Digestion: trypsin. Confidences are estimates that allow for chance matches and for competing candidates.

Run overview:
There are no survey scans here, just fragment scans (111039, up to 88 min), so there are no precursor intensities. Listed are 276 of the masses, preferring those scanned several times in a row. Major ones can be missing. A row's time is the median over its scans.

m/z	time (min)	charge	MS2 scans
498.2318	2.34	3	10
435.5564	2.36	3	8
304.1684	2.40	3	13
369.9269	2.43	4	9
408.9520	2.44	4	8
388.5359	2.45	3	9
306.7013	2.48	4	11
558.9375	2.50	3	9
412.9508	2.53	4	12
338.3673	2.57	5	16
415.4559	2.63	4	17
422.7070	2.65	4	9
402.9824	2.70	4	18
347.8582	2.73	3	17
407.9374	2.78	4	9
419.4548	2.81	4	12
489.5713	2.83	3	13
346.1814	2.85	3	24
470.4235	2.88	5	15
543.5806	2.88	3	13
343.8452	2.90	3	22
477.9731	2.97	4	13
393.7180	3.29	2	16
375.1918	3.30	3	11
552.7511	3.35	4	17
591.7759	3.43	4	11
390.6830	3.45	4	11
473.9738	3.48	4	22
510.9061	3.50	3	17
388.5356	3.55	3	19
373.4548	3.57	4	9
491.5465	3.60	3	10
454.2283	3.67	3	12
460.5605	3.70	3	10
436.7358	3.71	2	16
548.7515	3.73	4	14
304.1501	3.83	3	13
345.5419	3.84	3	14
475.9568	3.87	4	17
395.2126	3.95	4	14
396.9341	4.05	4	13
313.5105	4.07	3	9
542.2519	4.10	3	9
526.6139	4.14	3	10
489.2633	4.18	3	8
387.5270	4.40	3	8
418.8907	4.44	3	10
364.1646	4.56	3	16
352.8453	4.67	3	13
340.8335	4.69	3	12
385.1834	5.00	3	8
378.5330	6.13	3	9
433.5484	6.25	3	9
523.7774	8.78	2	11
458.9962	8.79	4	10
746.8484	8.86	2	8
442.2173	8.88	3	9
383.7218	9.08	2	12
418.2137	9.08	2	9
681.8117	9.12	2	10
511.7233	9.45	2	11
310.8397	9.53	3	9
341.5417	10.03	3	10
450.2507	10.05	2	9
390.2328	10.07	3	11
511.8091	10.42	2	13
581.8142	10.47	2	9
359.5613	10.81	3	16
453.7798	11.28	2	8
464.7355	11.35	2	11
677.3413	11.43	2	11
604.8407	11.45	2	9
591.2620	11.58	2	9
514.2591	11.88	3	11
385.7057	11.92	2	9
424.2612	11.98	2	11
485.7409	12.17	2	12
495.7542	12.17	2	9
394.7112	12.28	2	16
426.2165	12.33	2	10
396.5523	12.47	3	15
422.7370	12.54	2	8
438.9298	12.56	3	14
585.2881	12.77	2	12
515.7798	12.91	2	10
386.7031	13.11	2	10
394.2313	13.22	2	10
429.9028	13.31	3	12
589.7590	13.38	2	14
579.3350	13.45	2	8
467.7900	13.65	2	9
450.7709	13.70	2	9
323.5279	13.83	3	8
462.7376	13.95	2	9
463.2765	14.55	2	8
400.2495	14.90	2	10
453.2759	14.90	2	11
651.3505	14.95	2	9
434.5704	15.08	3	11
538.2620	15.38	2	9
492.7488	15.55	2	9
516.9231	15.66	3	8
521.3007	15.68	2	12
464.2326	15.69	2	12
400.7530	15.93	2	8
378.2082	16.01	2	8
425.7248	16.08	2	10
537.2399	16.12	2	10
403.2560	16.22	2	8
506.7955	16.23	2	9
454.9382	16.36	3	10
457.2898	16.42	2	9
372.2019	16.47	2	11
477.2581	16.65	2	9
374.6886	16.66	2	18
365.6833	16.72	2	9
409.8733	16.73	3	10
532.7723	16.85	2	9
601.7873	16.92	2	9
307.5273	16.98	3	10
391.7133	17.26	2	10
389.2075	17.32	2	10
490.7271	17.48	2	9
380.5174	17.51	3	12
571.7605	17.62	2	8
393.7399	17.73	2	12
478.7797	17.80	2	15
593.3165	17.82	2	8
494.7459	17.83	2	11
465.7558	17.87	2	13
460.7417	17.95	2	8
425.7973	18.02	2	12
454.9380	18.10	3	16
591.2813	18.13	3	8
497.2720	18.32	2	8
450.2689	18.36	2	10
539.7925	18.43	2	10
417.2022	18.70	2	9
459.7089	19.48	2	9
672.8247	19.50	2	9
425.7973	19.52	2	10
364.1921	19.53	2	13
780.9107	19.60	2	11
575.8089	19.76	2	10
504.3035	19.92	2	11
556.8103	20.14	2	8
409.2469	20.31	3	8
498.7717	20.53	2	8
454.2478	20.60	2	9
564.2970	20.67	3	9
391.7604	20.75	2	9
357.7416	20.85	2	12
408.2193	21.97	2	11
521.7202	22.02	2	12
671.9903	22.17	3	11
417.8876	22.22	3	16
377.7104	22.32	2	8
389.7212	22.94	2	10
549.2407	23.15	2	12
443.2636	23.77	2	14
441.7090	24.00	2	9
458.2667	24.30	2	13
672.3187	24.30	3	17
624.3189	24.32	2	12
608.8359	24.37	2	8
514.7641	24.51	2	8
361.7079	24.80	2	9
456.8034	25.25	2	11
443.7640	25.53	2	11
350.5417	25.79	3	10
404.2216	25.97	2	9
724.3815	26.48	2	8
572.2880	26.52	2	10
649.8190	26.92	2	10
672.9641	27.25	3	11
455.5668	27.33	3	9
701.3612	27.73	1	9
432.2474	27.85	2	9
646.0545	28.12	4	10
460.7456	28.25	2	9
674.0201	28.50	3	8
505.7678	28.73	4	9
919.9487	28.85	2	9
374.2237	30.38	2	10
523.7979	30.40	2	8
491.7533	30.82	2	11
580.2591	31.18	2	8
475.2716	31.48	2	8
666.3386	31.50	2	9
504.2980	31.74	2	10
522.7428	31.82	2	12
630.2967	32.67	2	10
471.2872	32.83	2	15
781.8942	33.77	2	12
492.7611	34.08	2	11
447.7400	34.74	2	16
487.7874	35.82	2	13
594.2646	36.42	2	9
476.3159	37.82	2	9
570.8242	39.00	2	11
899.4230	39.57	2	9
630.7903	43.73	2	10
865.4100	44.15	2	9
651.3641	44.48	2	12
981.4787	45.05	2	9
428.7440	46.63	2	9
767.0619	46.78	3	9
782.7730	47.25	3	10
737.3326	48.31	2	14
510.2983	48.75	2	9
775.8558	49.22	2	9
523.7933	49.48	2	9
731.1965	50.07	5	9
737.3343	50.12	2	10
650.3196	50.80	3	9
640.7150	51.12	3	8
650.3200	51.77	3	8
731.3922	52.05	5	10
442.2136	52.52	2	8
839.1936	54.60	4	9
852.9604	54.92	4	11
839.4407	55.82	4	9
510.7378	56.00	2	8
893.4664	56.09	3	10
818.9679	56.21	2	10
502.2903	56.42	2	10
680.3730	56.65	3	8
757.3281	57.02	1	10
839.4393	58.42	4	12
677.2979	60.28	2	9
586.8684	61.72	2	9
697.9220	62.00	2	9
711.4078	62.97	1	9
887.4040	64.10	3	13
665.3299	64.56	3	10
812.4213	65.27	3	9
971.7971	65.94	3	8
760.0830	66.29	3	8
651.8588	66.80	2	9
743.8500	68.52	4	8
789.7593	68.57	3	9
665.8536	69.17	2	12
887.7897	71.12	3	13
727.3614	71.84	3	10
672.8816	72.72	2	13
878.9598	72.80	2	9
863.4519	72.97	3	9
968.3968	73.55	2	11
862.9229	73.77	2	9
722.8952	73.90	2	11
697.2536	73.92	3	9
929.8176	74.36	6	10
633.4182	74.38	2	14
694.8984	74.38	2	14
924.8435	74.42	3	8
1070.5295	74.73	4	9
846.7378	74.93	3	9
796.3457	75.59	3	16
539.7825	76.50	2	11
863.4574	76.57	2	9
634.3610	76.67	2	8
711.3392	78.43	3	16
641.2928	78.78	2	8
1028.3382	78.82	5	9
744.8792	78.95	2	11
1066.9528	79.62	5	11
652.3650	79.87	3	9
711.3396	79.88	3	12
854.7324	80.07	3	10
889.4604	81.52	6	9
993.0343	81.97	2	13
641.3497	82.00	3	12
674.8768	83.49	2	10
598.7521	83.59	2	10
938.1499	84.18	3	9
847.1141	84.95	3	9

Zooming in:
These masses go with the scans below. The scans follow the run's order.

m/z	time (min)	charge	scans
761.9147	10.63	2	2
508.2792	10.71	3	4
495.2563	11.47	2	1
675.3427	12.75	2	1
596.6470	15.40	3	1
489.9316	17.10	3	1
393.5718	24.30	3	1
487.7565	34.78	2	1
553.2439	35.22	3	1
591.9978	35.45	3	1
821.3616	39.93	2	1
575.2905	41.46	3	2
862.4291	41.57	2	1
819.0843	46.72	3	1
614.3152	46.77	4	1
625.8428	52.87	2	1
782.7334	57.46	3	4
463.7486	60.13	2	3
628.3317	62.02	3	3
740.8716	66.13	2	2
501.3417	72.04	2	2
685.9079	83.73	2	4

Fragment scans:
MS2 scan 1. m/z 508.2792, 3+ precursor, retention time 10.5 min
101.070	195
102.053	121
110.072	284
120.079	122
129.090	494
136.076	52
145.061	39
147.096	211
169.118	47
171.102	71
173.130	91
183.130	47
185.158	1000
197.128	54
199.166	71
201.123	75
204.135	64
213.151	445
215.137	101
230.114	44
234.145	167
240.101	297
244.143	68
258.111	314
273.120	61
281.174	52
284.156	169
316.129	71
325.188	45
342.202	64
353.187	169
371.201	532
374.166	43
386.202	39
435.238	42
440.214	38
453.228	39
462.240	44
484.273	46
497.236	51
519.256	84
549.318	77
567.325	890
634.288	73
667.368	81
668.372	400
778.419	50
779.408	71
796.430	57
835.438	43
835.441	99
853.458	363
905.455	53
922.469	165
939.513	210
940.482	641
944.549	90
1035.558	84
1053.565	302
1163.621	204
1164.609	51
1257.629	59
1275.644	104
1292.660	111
What each peak is:
101.070 → immonium Q
110.072 → immonium H
145.061 → int(SG)
173.130 → int(LS-CO)
197.128 → int(PV)
201.123 → int(LS)
230.114 → int(QT)
234.145 → y2
258.111 → int(EQ)
273.120 → int(SGQ)
342.202 → b3
371.201 → y3
374.166 → int(SGQT)
386.202 → int(QLSG)
435.238 → int(TPVH)
453.228 → b4-NH3
484.273 → int(LEQL)
549.318 → y5-H2O
567.325 → y5
668.372 → y6
778.419 → y7-H2O
779.408 → y7-NH3
796.430 → y7
835.441 → y8-H2O
853.458 → y8
922.469 → y9-H2O
940.482 → y9
1035.558 → b10-H2O
1053.565 → b10
1163.621 → y11-H2O
1164.609 → y11-NH3
1292.660 → y12-H2O
What it could be:
- VLEQLSGQTPVHSK [firm]

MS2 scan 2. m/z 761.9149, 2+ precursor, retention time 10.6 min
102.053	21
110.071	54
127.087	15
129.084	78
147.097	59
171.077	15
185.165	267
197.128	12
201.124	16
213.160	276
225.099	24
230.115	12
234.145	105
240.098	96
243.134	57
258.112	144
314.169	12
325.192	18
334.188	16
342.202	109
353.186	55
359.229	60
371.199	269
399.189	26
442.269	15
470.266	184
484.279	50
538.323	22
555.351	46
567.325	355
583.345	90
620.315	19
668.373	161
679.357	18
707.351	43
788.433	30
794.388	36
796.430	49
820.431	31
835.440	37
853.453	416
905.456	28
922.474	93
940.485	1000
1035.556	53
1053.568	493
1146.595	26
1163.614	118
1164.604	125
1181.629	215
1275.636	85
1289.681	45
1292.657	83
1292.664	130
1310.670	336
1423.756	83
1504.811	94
Same neutral mass as scan 1, in a different charge state and at about the same time. The peaks in common include scan 1's b3, b10, y2, y5, y6, y7, y8 and y9.
What each peak is:
102.053 → immonium E
110.071 → immonium H
185.165 → a2
197.128 → int(PV)
201.124 → int(LS)
213.160 → b2
225.099 → int(HS)
230.115 → int(QT)
234.145 → y2
243.134 → int(LE)
334.188 → int(PVH)
342.202 → b3
442.269 → a4
470.266 → b4
484.279 → int(LEQL)
555.351 → a5
567.325 → y5
583.345 → b5
668.373 → y6
796.430 → y7
835.440 → y8-H2O
853.453 → y8
922.474 → y9-H2O
940.485 → y9
1035.556 → b10-H2O
1053.568 → b10
1163.614 → y11-H2O
1164.604 → y11-NH3
1181.629 → y11
1289.681 → b12
1292.657 → y12-H2O
1310.670 → y12
1423.756 → y13
What it could be:
- VLEQLSGQTPVHSK [firm]

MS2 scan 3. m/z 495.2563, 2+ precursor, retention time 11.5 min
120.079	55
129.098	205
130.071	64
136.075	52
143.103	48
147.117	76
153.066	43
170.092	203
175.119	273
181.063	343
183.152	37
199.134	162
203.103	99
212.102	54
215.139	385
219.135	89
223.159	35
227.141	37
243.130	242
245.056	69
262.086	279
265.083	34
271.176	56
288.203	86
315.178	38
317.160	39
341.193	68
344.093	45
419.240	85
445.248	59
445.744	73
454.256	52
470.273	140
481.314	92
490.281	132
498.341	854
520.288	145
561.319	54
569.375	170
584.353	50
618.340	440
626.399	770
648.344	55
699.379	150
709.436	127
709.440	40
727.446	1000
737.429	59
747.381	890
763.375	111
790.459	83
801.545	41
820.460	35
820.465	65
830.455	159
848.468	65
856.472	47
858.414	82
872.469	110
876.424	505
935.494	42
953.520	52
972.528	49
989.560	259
What each peak is:
175.119 → y1
215.139 → a2
271.176 → y2-NH3
288.203 → y2
419.240 → y3
490.281 → y4
561.319 → y5
618.340 → y6
747.381 → y7
858.414 → y8-H2O
876.424 → y8
What it could be:
- IEEGAAMIR [firm]

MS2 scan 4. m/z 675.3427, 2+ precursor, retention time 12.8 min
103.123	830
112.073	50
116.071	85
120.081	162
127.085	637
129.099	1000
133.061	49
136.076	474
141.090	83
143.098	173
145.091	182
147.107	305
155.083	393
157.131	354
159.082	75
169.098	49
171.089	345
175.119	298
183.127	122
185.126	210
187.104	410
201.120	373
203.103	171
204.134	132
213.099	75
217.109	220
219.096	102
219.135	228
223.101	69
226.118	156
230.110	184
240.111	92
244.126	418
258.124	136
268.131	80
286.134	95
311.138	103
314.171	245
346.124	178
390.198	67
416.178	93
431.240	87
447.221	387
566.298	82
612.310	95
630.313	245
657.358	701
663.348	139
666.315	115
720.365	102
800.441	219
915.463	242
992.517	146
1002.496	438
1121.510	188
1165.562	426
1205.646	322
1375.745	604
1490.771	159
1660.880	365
What each peak is:
136.076 → immonium Y
157.131 → a2
175.119 → y1
185.126 → b2
431.240 → y3
663.348 → b6
800.441 → y6
915.463 → y7
1002.496 → y8
1165.562 → y9
What it could be:
- AIYSDLQQQQR [firm]

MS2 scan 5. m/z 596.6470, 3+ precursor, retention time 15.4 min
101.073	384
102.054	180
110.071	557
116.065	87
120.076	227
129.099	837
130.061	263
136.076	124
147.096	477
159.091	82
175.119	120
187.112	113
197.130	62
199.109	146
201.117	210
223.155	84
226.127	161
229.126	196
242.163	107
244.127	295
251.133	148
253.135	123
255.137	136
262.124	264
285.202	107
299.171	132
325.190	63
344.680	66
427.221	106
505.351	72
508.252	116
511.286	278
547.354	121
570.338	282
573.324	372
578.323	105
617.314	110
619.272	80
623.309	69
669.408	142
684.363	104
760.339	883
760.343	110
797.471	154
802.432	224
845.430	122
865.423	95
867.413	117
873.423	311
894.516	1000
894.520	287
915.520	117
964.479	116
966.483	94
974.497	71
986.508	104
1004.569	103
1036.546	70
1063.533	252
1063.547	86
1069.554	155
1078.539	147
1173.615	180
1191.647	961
What each peak is:
110.071 → immonium H
223.155 → a2
244.127 → y2-H2O
427.221 → int(PTID)
508.252 → b4
573.324 → y5
684.363 → y6-NH3
760.339 → b6
802.432 → y7
845.430 → a7
873.423 → b7
915.520 → y8
986.508 → b8
1069.554 → b9-H2O
What it could be:
- HLEQHDLLTQPTIDK [good]

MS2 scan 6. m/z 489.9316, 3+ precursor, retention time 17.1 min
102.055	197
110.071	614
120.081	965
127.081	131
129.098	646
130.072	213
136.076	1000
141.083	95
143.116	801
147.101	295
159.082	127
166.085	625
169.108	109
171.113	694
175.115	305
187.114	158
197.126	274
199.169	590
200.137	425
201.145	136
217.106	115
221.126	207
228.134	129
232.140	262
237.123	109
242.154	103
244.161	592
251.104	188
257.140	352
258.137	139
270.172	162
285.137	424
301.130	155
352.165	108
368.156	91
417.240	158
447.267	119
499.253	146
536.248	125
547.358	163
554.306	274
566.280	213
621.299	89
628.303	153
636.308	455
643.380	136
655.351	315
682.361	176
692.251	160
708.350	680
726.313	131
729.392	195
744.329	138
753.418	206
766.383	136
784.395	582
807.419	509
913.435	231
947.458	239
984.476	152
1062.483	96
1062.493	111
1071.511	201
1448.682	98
What each peak is:
102.055 → immonium E
110.071 → immonium H
499.253 → y4
536.248 → y10 2+
621.299 → y12 2+
628.303 → y5
766.383 → y7-H2O
784.395 → y7
913.435 → y8
984.476 → y9
1071.511 → y10
What it could be:
- LIGLSAEGVESHQK [good]
Looks chimeric with: QLYDYETHLER [z=3] - y4 554.306, y5 655.351, y7 947.458, y8 1062.483

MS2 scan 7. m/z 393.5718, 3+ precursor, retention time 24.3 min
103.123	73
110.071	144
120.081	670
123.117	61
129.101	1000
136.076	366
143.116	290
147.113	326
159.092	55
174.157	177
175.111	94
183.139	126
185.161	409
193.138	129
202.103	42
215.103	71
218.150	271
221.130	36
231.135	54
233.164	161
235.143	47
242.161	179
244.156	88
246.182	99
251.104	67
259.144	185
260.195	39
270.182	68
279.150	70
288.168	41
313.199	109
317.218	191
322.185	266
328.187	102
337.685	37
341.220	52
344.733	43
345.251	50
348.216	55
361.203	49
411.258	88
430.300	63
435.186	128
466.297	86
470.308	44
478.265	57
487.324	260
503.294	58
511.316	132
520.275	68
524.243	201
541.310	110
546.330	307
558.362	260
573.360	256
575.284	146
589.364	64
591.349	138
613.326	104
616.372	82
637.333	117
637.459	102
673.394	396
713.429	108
What each peak is:
129.101 → y1-H2O
136.076 → immonium Y
147.113 → y1
218.150 → y2
317.218 → y3
430.300 → y4
487.324 → y5
520.275 → b4
558.362 → y6
What it could be:
- LKDYVAGLVAK selected as M+2 [firm]

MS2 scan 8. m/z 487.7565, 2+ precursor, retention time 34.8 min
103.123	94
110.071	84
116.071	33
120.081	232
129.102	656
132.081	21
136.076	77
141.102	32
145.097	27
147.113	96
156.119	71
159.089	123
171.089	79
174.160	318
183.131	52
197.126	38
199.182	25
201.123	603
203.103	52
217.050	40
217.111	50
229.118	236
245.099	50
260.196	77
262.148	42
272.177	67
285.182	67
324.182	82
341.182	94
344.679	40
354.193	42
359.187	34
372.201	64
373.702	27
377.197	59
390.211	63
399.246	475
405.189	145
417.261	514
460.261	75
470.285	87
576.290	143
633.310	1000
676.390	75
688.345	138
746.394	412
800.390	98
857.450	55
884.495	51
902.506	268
What each peak is:
159.089 → immonium W
201.123 → a2
229.118 → b2
262.148 → y2
372.201 → y3-H2O
373.702 → y6 2+
390.211 → y3
576.290 → y4
633.310 → y5
746.394 → y6
800.390 → b7
What it could be:
- DLIGWQSR [good]
- DLLGWQSR [speculative]
The sequence fits with Ile and with Leu.

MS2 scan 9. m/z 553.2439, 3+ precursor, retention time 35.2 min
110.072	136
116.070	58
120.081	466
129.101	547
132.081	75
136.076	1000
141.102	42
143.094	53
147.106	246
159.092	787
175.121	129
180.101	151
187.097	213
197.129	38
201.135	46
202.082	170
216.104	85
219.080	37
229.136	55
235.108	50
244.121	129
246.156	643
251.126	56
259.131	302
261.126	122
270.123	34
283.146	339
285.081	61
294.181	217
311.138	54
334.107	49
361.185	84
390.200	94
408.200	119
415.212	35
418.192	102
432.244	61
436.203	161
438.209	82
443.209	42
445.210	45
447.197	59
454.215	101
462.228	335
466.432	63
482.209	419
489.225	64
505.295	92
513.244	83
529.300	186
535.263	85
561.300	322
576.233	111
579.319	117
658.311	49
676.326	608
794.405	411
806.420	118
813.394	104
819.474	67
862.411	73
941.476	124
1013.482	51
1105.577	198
What each peak is:
136.076 → immonium Y
159.092 → immonium W
175.121 → y1
197.129 → b2-CH4SO
246.156 → y2
261.126 → b2
334.107 → int(M(+15.99)AD)
361.185 → y3
445.210 → y4-NH3
447.197 → b4
462.228 → y4
561.300 → y5
576.233 → b5
658.311 → y6-H2O
676.326 → y6
862.411 → y7
What it could be:
- IM(+15.99)ADEYGWDVTDAR [firm]

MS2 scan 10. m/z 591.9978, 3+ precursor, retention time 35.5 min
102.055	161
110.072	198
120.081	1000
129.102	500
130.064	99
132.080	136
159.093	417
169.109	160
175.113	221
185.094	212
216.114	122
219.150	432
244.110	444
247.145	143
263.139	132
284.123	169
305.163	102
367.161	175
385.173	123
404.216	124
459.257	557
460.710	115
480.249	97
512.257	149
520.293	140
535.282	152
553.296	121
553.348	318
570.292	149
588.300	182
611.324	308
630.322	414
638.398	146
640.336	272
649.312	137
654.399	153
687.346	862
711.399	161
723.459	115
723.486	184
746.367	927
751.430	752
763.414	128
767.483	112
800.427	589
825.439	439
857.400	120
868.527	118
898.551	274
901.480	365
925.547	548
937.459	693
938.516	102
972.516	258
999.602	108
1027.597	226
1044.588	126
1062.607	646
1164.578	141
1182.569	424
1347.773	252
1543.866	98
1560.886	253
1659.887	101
What each peak is:
102.055 → immonium E
120.081 → immonium F
129.102 → y1-H2O
535.282 → y5
611.324 → b11-NH3 2+
638.398 → b6
649.312 → y6
746.367 → y7
857.400 → y8-H2O
898.551 → b8
999.602 → a9
1027.597 → b9
1659.887 → y15
What it could be:
- LGLRPTIFEPNTEASK selected as M+1 [fair]

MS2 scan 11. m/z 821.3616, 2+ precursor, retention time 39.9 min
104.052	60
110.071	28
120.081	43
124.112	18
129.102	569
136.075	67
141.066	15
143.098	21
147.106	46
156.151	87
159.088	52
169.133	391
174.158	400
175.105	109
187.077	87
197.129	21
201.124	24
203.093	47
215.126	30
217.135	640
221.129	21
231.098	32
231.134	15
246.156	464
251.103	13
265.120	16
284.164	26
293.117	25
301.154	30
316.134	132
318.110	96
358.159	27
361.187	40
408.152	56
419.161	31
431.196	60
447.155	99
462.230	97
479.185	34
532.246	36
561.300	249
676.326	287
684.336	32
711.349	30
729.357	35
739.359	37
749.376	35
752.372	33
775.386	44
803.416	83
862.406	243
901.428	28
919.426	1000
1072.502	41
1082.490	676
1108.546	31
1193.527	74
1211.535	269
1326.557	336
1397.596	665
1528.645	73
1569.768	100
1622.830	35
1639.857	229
Relative to scan 9, this peptide measures about 16.00 Da lighter. Shared peaks include that scan's y2, y3, y4, y5, y6 and y7. Shifted by that mass: scan 9's b4 to 431.196.
What each peak is:
104.052 → immonium M
136.075 → immonium Y
201.124 → int(VT)
217.135 → a2
246.156 → y2
318.110 → int(MAD)
361.187 → y3
431.196 → b4
447.155 → int(MADE)
462.230 → y4
561.300 → y5
676.326 → y6
862.406 → y7
919.426 → y8
1082.490 → y9
1193.527 → y10-H2O
1211.535 → y10
1326.557 → y11
1397.596 → y12
1528.645 → y13
What it could be:
- IMADEYGWDVTDAR [firm]

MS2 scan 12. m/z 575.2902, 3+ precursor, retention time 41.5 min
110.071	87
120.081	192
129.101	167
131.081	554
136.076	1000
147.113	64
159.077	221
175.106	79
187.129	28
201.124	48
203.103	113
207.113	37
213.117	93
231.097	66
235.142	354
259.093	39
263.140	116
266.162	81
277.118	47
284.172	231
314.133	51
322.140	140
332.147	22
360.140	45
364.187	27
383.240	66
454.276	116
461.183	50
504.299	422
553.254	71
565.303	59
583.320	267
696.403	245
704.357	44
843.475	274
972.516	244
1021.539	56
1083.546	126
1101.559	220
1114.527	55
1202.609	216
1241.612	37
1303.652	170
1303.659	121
What each peak is:
110.071 → immonium H
120.081 → immonium F
129.101 → y1-H2O
131.081 → a2
136.076 → immonium Y
147.113 → y1
159.077 → b2
201.124 → int(VT)
203.103 → int(TT)
231.097 → int(TE)
259.093 → int(EE)
263.140 → int(YV)
266.162 → y2-H2O
277.118 → int(EF)
284.172 → y2
314.133 → int(TTE-H2O)
322.140 → b3
332.147 → int(TTE)
360.140 → int(TEE)
364.187 → int(YVT)
383.240 → y3
454.276 → y4
565.303 → y5-H2O
583.320 → y5
696.403 → y6
843.475 → y7
972.516 → y8
1083.546 → y9-H2O
1101.559 → y9
1202.609 → y10
1303.652 → y11
What it could be:
- SAYVTTEEFIEAVHK [firm]

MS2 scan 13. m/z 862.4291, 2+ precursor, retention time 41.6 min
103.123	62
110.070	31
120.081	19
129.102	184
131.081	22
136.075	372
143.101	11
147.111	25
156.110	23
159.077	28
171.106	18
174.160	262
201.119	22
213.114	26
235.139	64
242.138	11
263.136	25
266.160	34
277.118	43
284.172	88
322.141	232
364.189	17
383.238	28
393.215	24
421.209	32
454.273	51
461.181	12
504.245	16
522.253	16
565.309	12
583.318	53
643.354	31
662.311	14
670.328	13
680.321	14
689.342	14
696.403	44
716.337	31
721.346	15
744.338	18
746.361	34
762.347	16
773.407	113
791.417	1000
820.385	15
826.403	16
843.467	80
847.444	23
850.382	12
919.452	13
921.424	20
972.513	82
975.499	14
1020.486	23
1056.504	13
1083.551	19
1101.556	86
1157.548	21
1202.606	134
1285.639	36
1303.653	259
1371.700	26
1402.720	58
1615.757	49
The same neutral mass as scan 12, in a different charge state and at about the same time. Shared peaks include scan 12's y4, y5, y6, y7, y8, y9, y10 and y11.
What each peak is:
110.070 → immonium H
120.081 → immonium F
129.102 → y1-H2O
131.081 → a2
136.075 → immonium Y
147.111 → y1
159.077 → b2
263.136 → int(YV)
266.160 → y2-H2O
277.118 → int(EF)
284.172 → y2
322.141 → b3
364.189 → int(YVT)
383.238 → y3
393.215 → a4
421.209 → b4
454.273 → y4
504.245 → b5-H2O
522.253 → b5
565.309 → y5-H2O
583.318 → y5
696.403 → y6
843.467 → y7
972.513 → y8
1083.551 → y9-H2O
1101.556 → y9
1202.606 → y10
1285.639 → y11-H2O
1303.653 → y11
1402.720 → y12
What it could be:
- SAYVTTEEFIEAVHK [firm]

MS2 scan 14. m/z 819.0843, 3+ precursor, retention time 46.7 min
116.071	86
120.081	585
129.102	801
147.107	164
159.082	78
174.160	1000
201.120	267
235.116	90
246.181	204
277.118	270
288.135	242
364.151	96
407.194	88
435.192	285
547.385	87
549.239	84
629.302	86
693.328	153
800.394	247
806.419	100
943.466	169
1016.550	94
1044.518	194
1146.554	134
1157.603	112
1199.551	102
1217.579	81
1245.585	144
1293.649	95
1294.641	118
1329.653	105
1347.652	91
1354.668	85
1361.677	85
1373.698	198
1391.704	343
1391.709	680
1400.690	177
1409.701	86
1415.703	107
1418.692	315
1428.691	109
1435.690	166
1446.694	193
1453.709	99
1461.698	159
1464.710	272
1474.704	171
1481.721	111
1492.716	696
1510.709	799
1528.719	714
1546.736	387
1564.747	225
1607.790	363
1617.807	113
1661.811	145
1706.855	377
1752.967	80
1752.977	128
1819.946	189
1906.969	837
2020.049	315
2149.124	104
What each peak is:
120.081 → immonium F
129.102 → y1-H2O
246.181 → y2
288.135 → b3-H2O
364.151 → int(SFE)
407.194 → a4
435.192 → b4
693.328 → y6
806.419 → y7
943.466 → y8
1044.518 → y9
1157.603 → y10
1294.641 → y11
1373.698 → y12-H2O
1391.709 → y12
1607.790 → y14
1706.855 → y15
1819.946 → y16
1906.969 → y17
2020.049 → y18
2149.124 → y19
What it could be:
- ASFEISLVSEPHLTHLSNMDVK selected as M+1 [firm]

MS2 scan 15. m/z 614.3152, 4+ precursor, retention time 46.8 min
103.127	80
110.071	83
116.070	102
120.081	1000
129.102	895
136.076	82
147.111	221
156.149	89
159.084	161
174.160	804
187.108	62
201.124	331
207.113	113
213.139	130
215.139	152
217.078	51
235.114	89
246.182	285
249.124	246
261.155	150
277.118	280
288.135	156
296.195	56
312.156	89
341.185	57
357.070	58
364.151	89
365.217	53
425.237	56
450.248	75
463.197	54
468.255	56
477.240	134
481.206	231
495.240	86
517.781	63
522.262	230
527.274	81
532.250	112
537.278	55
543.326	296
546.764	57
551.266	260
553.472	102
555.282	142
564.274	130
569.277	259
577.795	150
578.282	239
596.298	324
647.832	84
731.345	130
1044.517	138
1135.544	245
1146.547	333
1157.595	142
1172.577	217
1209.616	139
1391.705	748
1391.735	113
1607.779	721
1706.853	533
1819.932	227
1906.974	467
What each peak is:
110.071 → immonium H
120.081 → immonium F
129.102 → y1-H2O
147.111 → y1
246.182 → y2
288.135 → b3-H2O
364.151 → int(SFE)
647.832 → y11 2+
1044.517 → y9
1157.595 → y10
1391.705 → y12
1607.779 → y14
1706.853 → y15
1819.932 → y16
1906.974 → y17
What it could be:
- ASFEISLVSEPHLTHLSNMDVK [good]

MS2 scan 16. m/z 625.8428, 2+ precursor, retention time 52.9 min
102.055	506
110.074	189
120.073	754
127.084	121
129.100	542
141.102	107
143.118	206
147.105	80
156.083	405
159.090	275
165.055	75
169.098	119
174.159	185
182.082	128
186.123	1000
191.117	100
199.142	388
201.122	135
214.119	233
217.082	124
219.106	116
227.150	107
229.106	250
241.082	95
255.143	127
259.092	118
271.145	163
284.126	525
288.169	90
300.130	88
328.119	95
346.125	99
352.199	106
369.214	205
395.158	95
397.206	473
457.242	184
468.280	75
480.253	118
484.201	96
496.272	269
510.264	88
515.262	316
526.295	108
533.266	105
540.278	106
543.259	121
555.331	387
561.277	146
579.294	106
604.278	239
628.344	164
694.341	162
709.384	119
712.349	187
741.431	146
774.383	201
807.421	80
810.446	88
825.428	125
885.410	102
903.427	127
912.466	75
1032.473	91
What each peak is:
110.074 → immonium H
182.082 → y1
352.199 → b3
515.262 → b4
526.295 → b9-H2O 2+
628.344 → b5
741.431 → b6
810.446 → b7-H2O
What it could be:
- TIHYILSQLY [fair]

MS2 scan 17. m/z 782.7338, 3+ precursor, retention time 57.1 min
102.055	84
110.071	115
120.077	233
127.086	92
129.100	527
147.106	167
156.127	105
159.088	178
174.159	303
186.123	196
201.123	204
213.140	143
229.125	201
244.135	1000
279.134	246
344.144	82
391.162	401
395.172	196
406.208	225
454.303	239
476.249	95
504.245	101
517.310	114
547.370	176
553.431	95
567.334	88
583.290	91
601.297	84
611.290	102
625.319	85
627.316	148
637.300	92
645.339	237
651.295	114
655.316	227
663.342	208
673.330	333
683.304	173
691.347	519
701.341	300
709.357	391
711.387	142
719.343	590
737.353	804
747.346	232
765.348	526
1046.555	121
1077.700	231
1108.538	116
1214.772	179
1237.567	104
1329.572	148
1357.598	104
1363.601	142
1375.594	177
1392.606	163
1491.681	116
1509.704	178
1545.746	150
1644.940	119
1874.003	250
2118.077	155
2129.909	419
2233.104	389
What each peak is:
102.055 → immonium E
110.071 → immonium H
201.123 → a2
344.144 → b3
454.303 → y4
1077.700 → y10
1108.538 → y20-NH3 2+
1214.772 → y11
1644.940 → y15
1874.003 → y17
2118.077 → y19
2233.104 → y20
What it could be:
- IDDENDDESVHGILVQLPLPK [good]

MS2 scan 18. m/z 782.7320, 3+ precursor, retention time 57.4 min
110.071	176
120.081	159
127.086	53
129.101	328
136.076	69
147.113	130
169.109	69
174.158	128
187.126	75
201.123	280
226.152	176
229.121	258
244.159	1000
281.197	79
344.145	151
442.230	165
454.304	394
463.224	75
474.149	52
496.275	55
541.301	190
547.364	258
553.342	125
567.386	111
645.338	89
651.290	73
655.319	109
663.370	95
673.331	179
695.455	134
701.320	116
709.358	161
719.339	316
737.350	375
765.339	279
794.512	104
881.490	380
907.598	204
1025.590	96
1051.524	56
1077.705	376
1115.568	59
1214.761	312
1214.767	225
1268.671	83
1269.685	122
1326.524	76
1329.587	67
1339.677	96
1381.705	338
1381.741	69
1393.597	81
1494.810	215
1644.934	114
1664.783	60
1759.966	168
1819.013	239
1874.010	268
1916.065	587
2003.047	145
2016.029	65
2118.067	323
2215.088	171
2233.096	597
The same precursor as scan 17 and at about the same time. Shared peaks include that scan's b3, y4, y10, y11, y15, y17, y19 and y20.
What each peak is:
110.071 → immonium H
129.101 → y1-H2O
147.113 → y1
201.123 → a2
229.121 → b2
344.145 → b3
454.304 → y4
474.149 → int(DDEN)
567.386 → y5
695.455 → y6
794.512 → y7
907.598 → y8
1077.705 → y10
1214.761 → y11
1326.524 → b12
1644.934 → y15
1759.966 → y16
1874.010 → y17
2003.047 → y18
2118.067 → y19
2215.088 → y20-H2O
2233.096 → y20
What it could be:
- IDDENDDESVHGILVQLPLPK [firm]

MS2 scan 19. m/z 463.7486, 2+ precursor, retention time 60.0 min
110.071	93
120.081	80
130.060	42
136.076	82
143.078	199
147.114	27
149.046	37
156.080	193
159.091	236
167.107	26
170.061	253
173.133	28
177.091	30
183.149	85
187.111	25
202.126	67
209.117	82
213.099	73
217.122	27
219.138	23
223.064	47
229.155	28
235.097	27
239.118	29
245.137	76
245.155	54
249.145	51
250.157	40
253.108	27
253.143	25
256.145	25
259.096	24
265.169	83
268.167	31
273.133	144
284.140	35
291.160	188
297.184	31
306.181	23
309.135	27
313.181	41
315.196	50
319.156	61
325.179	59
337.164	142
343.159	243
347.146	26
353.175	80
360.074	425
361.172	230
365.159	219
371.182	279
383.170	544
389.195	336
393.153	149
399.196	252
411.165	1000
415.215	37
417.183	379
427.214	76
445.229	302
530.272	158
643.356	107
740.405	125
What each peak is:
110.071 → immonium H
120.081 → immonium F
156.080 → y1
159.091 → immonium W
213.099 → y2
256.145 → a2
284.140 → b2
530.272 → y5
643.356 → y6
740.405 → y7
What it could be:
- WPIGLFGH [fair]

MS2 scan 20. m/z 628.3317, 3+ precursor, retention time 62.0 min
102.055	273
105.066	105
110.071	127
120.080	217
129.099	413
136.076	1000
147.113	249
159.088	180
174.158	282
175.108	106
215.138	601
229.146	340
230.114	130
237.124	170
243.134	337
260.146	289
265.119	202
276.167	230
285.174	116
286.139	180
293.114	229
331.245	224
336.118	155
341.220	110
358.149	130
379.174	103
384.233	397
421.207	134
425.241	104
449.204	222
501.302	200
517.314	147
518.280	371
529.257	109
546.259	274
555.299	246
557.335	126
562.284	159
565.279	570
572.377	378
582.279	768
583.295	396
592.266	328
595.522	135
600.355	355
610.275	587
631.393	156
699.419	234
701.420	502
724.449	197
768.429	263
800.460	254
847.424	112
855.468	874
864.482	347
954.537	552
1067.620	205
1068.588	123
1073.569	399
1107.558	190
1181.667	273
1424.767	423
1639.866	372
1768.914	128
What each peak is:
102.055 → immonium E
110.071 → immonium H
215.138 → a2
243.134 → b2
276.167 → y2
358.149 → int(GWN)
518.280 → y13 3+
768.429 → y6
855.468 → y7
954.537 → y8
1067.620 → y9
1181.667 → y10
1424.767 → y12
1639.866 → y14
1768.914 → y15
What it could be:
- LESQGWNLVSHILETR selected as M+1 [firm]

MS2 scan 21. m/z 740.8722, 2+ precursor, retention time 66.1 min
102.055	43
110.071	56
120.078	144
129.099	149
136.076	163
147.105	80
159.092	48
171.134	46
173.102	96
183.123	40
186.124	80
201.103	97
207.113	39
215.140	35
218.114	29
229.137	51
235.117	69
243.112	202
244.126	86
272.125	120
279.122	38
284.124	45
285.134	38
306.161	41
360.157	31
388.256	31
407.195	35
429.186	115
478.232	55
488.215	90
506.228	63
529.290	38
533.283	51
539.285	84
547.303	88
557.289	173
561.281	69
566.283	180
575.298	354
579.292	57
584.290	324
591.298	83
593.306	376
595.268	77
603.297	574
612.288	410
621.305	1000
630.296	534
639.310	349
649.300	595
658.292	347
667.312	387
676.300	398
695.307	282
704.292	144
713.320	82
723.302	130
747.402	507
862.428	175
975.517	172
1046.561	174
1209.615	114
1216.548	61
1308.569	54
What each peak is:
120.078 → immonium F
136.076 → immonium Y
244.126 → a3
272.125 → b3
388.256 → y3
478.232 → a5
488.215 → b5-H2O
506.228 → b5
747.402 → y6
862.428 → y7
975.517 → y8
1046.561 → y9
1209.615 → y10
What it could be:
- N(+0.98)GVYALDPFDQIK [fair]

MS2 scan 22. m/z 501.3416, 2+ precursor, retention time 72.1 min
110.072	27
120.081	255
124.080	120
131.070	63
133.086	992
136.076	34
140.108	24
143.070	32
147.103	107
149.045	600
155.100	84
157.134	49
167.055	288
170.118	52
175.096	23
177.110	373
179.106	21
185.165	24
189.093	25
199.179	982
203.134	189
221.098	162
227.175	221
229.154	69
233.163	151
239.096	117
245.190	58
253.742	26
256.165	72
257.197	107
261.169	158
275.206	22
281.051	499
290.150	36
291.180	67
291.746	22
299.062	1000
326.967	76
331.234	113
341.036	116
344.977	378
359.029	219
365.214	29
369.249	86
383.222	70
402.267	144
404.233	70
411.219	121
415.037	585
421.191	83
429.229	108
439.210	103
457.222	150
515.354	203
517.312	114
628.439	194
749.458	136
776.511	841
What each peak is:
120.081 → immonium F
199.179 → a2
227.175 → b2
331.234 → y3
402.267 → y4
515.354 → y5
628.439 → y6
What it could be:
- LIFLLAAIK [firm]

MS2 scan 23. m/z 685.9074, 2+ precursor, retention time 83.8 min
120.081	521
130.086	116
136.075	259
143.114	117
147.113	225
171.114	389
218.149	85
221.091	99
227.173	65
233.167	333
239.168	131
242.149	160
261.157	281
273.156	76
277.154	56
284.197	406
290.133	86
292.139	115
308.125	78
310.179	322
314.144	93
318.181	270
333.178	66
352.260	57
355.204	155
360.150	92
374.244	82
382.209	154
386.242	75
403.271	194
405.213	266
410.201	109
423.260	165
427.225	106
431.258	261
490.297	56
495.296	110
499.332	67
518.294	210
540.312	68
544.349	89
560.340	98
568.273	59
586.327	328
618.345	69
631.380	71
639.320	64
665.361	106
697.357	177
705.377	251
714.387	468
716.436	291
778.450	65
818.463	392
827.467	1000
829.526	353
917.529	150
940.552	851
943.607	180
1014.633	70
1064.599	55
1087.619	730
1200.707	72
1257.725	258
What each peak is:
120.081 → immonium F
130.086 → y1-NH3
136.075 → immonium Y
147.113 → y1
171.114 → b2
277.154 → int(YL)
284.197 → b3
310.179 → y2
318.181 → int(GLF)
374.244 → int(LFL)
405.213 → int(IQY)
423.260 → y3
518.294 → int(LIQY)
544.349 → b5
568.273 → int(QYLY)
586.327 → y4
697.357 → y5-NH3
714.387 → y5
827.467 → y6
940.552 → y7
1087.619 → y8
1200.707 → y9
1257.725 → y10
What it could be:
- LGLFLIQYLYK [firm]
Looks chimeric with: LGANAILGVSLAAAK [z=2] - y2 218.149, b3 242.149, b6 540.312, y6 560.340, y8 716.436

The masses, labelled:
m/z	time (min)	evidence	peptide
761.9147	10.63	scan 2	VLEQLSGQTPVHSK
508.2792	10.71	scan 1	VLEQLSGQTPVHSK
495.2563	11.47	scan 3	IEEGAAMIR
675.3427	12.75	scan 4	AIYSDLQQQQR
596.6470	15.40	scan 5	HLEQHDLLTQPTIDK
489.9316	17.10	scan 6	LIGLSAEGVESHQK
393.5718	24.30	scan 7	LKDYVAGLVAK selected as M+2
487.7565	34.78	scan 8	DLIGWQSR
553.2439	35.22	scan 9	IM(+15.99)ADEYGWDVTDAR
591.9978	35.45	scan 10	LGLRPTIFEPNTEASK selected as M+1 (uncertain)
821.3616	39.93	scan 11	IMADEYGWDVTDAR
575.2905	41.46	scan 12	SAYVTTEEFIEAVHK
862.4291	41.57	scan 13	SAYVTTEEFIEAVHK
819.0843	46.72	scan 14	ASFEISLVSEPHLTHLSNMDVK selected as M+1
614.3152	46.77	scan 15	ASFEISLVSEPHLTHLSNMDVK
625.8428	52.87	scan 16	TIHYILSQLY (uncertain)
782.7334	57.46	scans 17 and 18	IDDENDDESVHGILVQLPLPK
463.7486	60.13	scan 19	WPIGLFGH (uncertain)
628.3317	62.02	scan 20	LESQGWNLVSHILETR selected as M+1
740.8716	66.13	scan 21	N(+0.98)GVYALDPFDQIK (uncertain)
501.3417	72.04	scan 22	LIFLLAAIK
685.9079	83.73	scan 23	LGLFLIQYLYK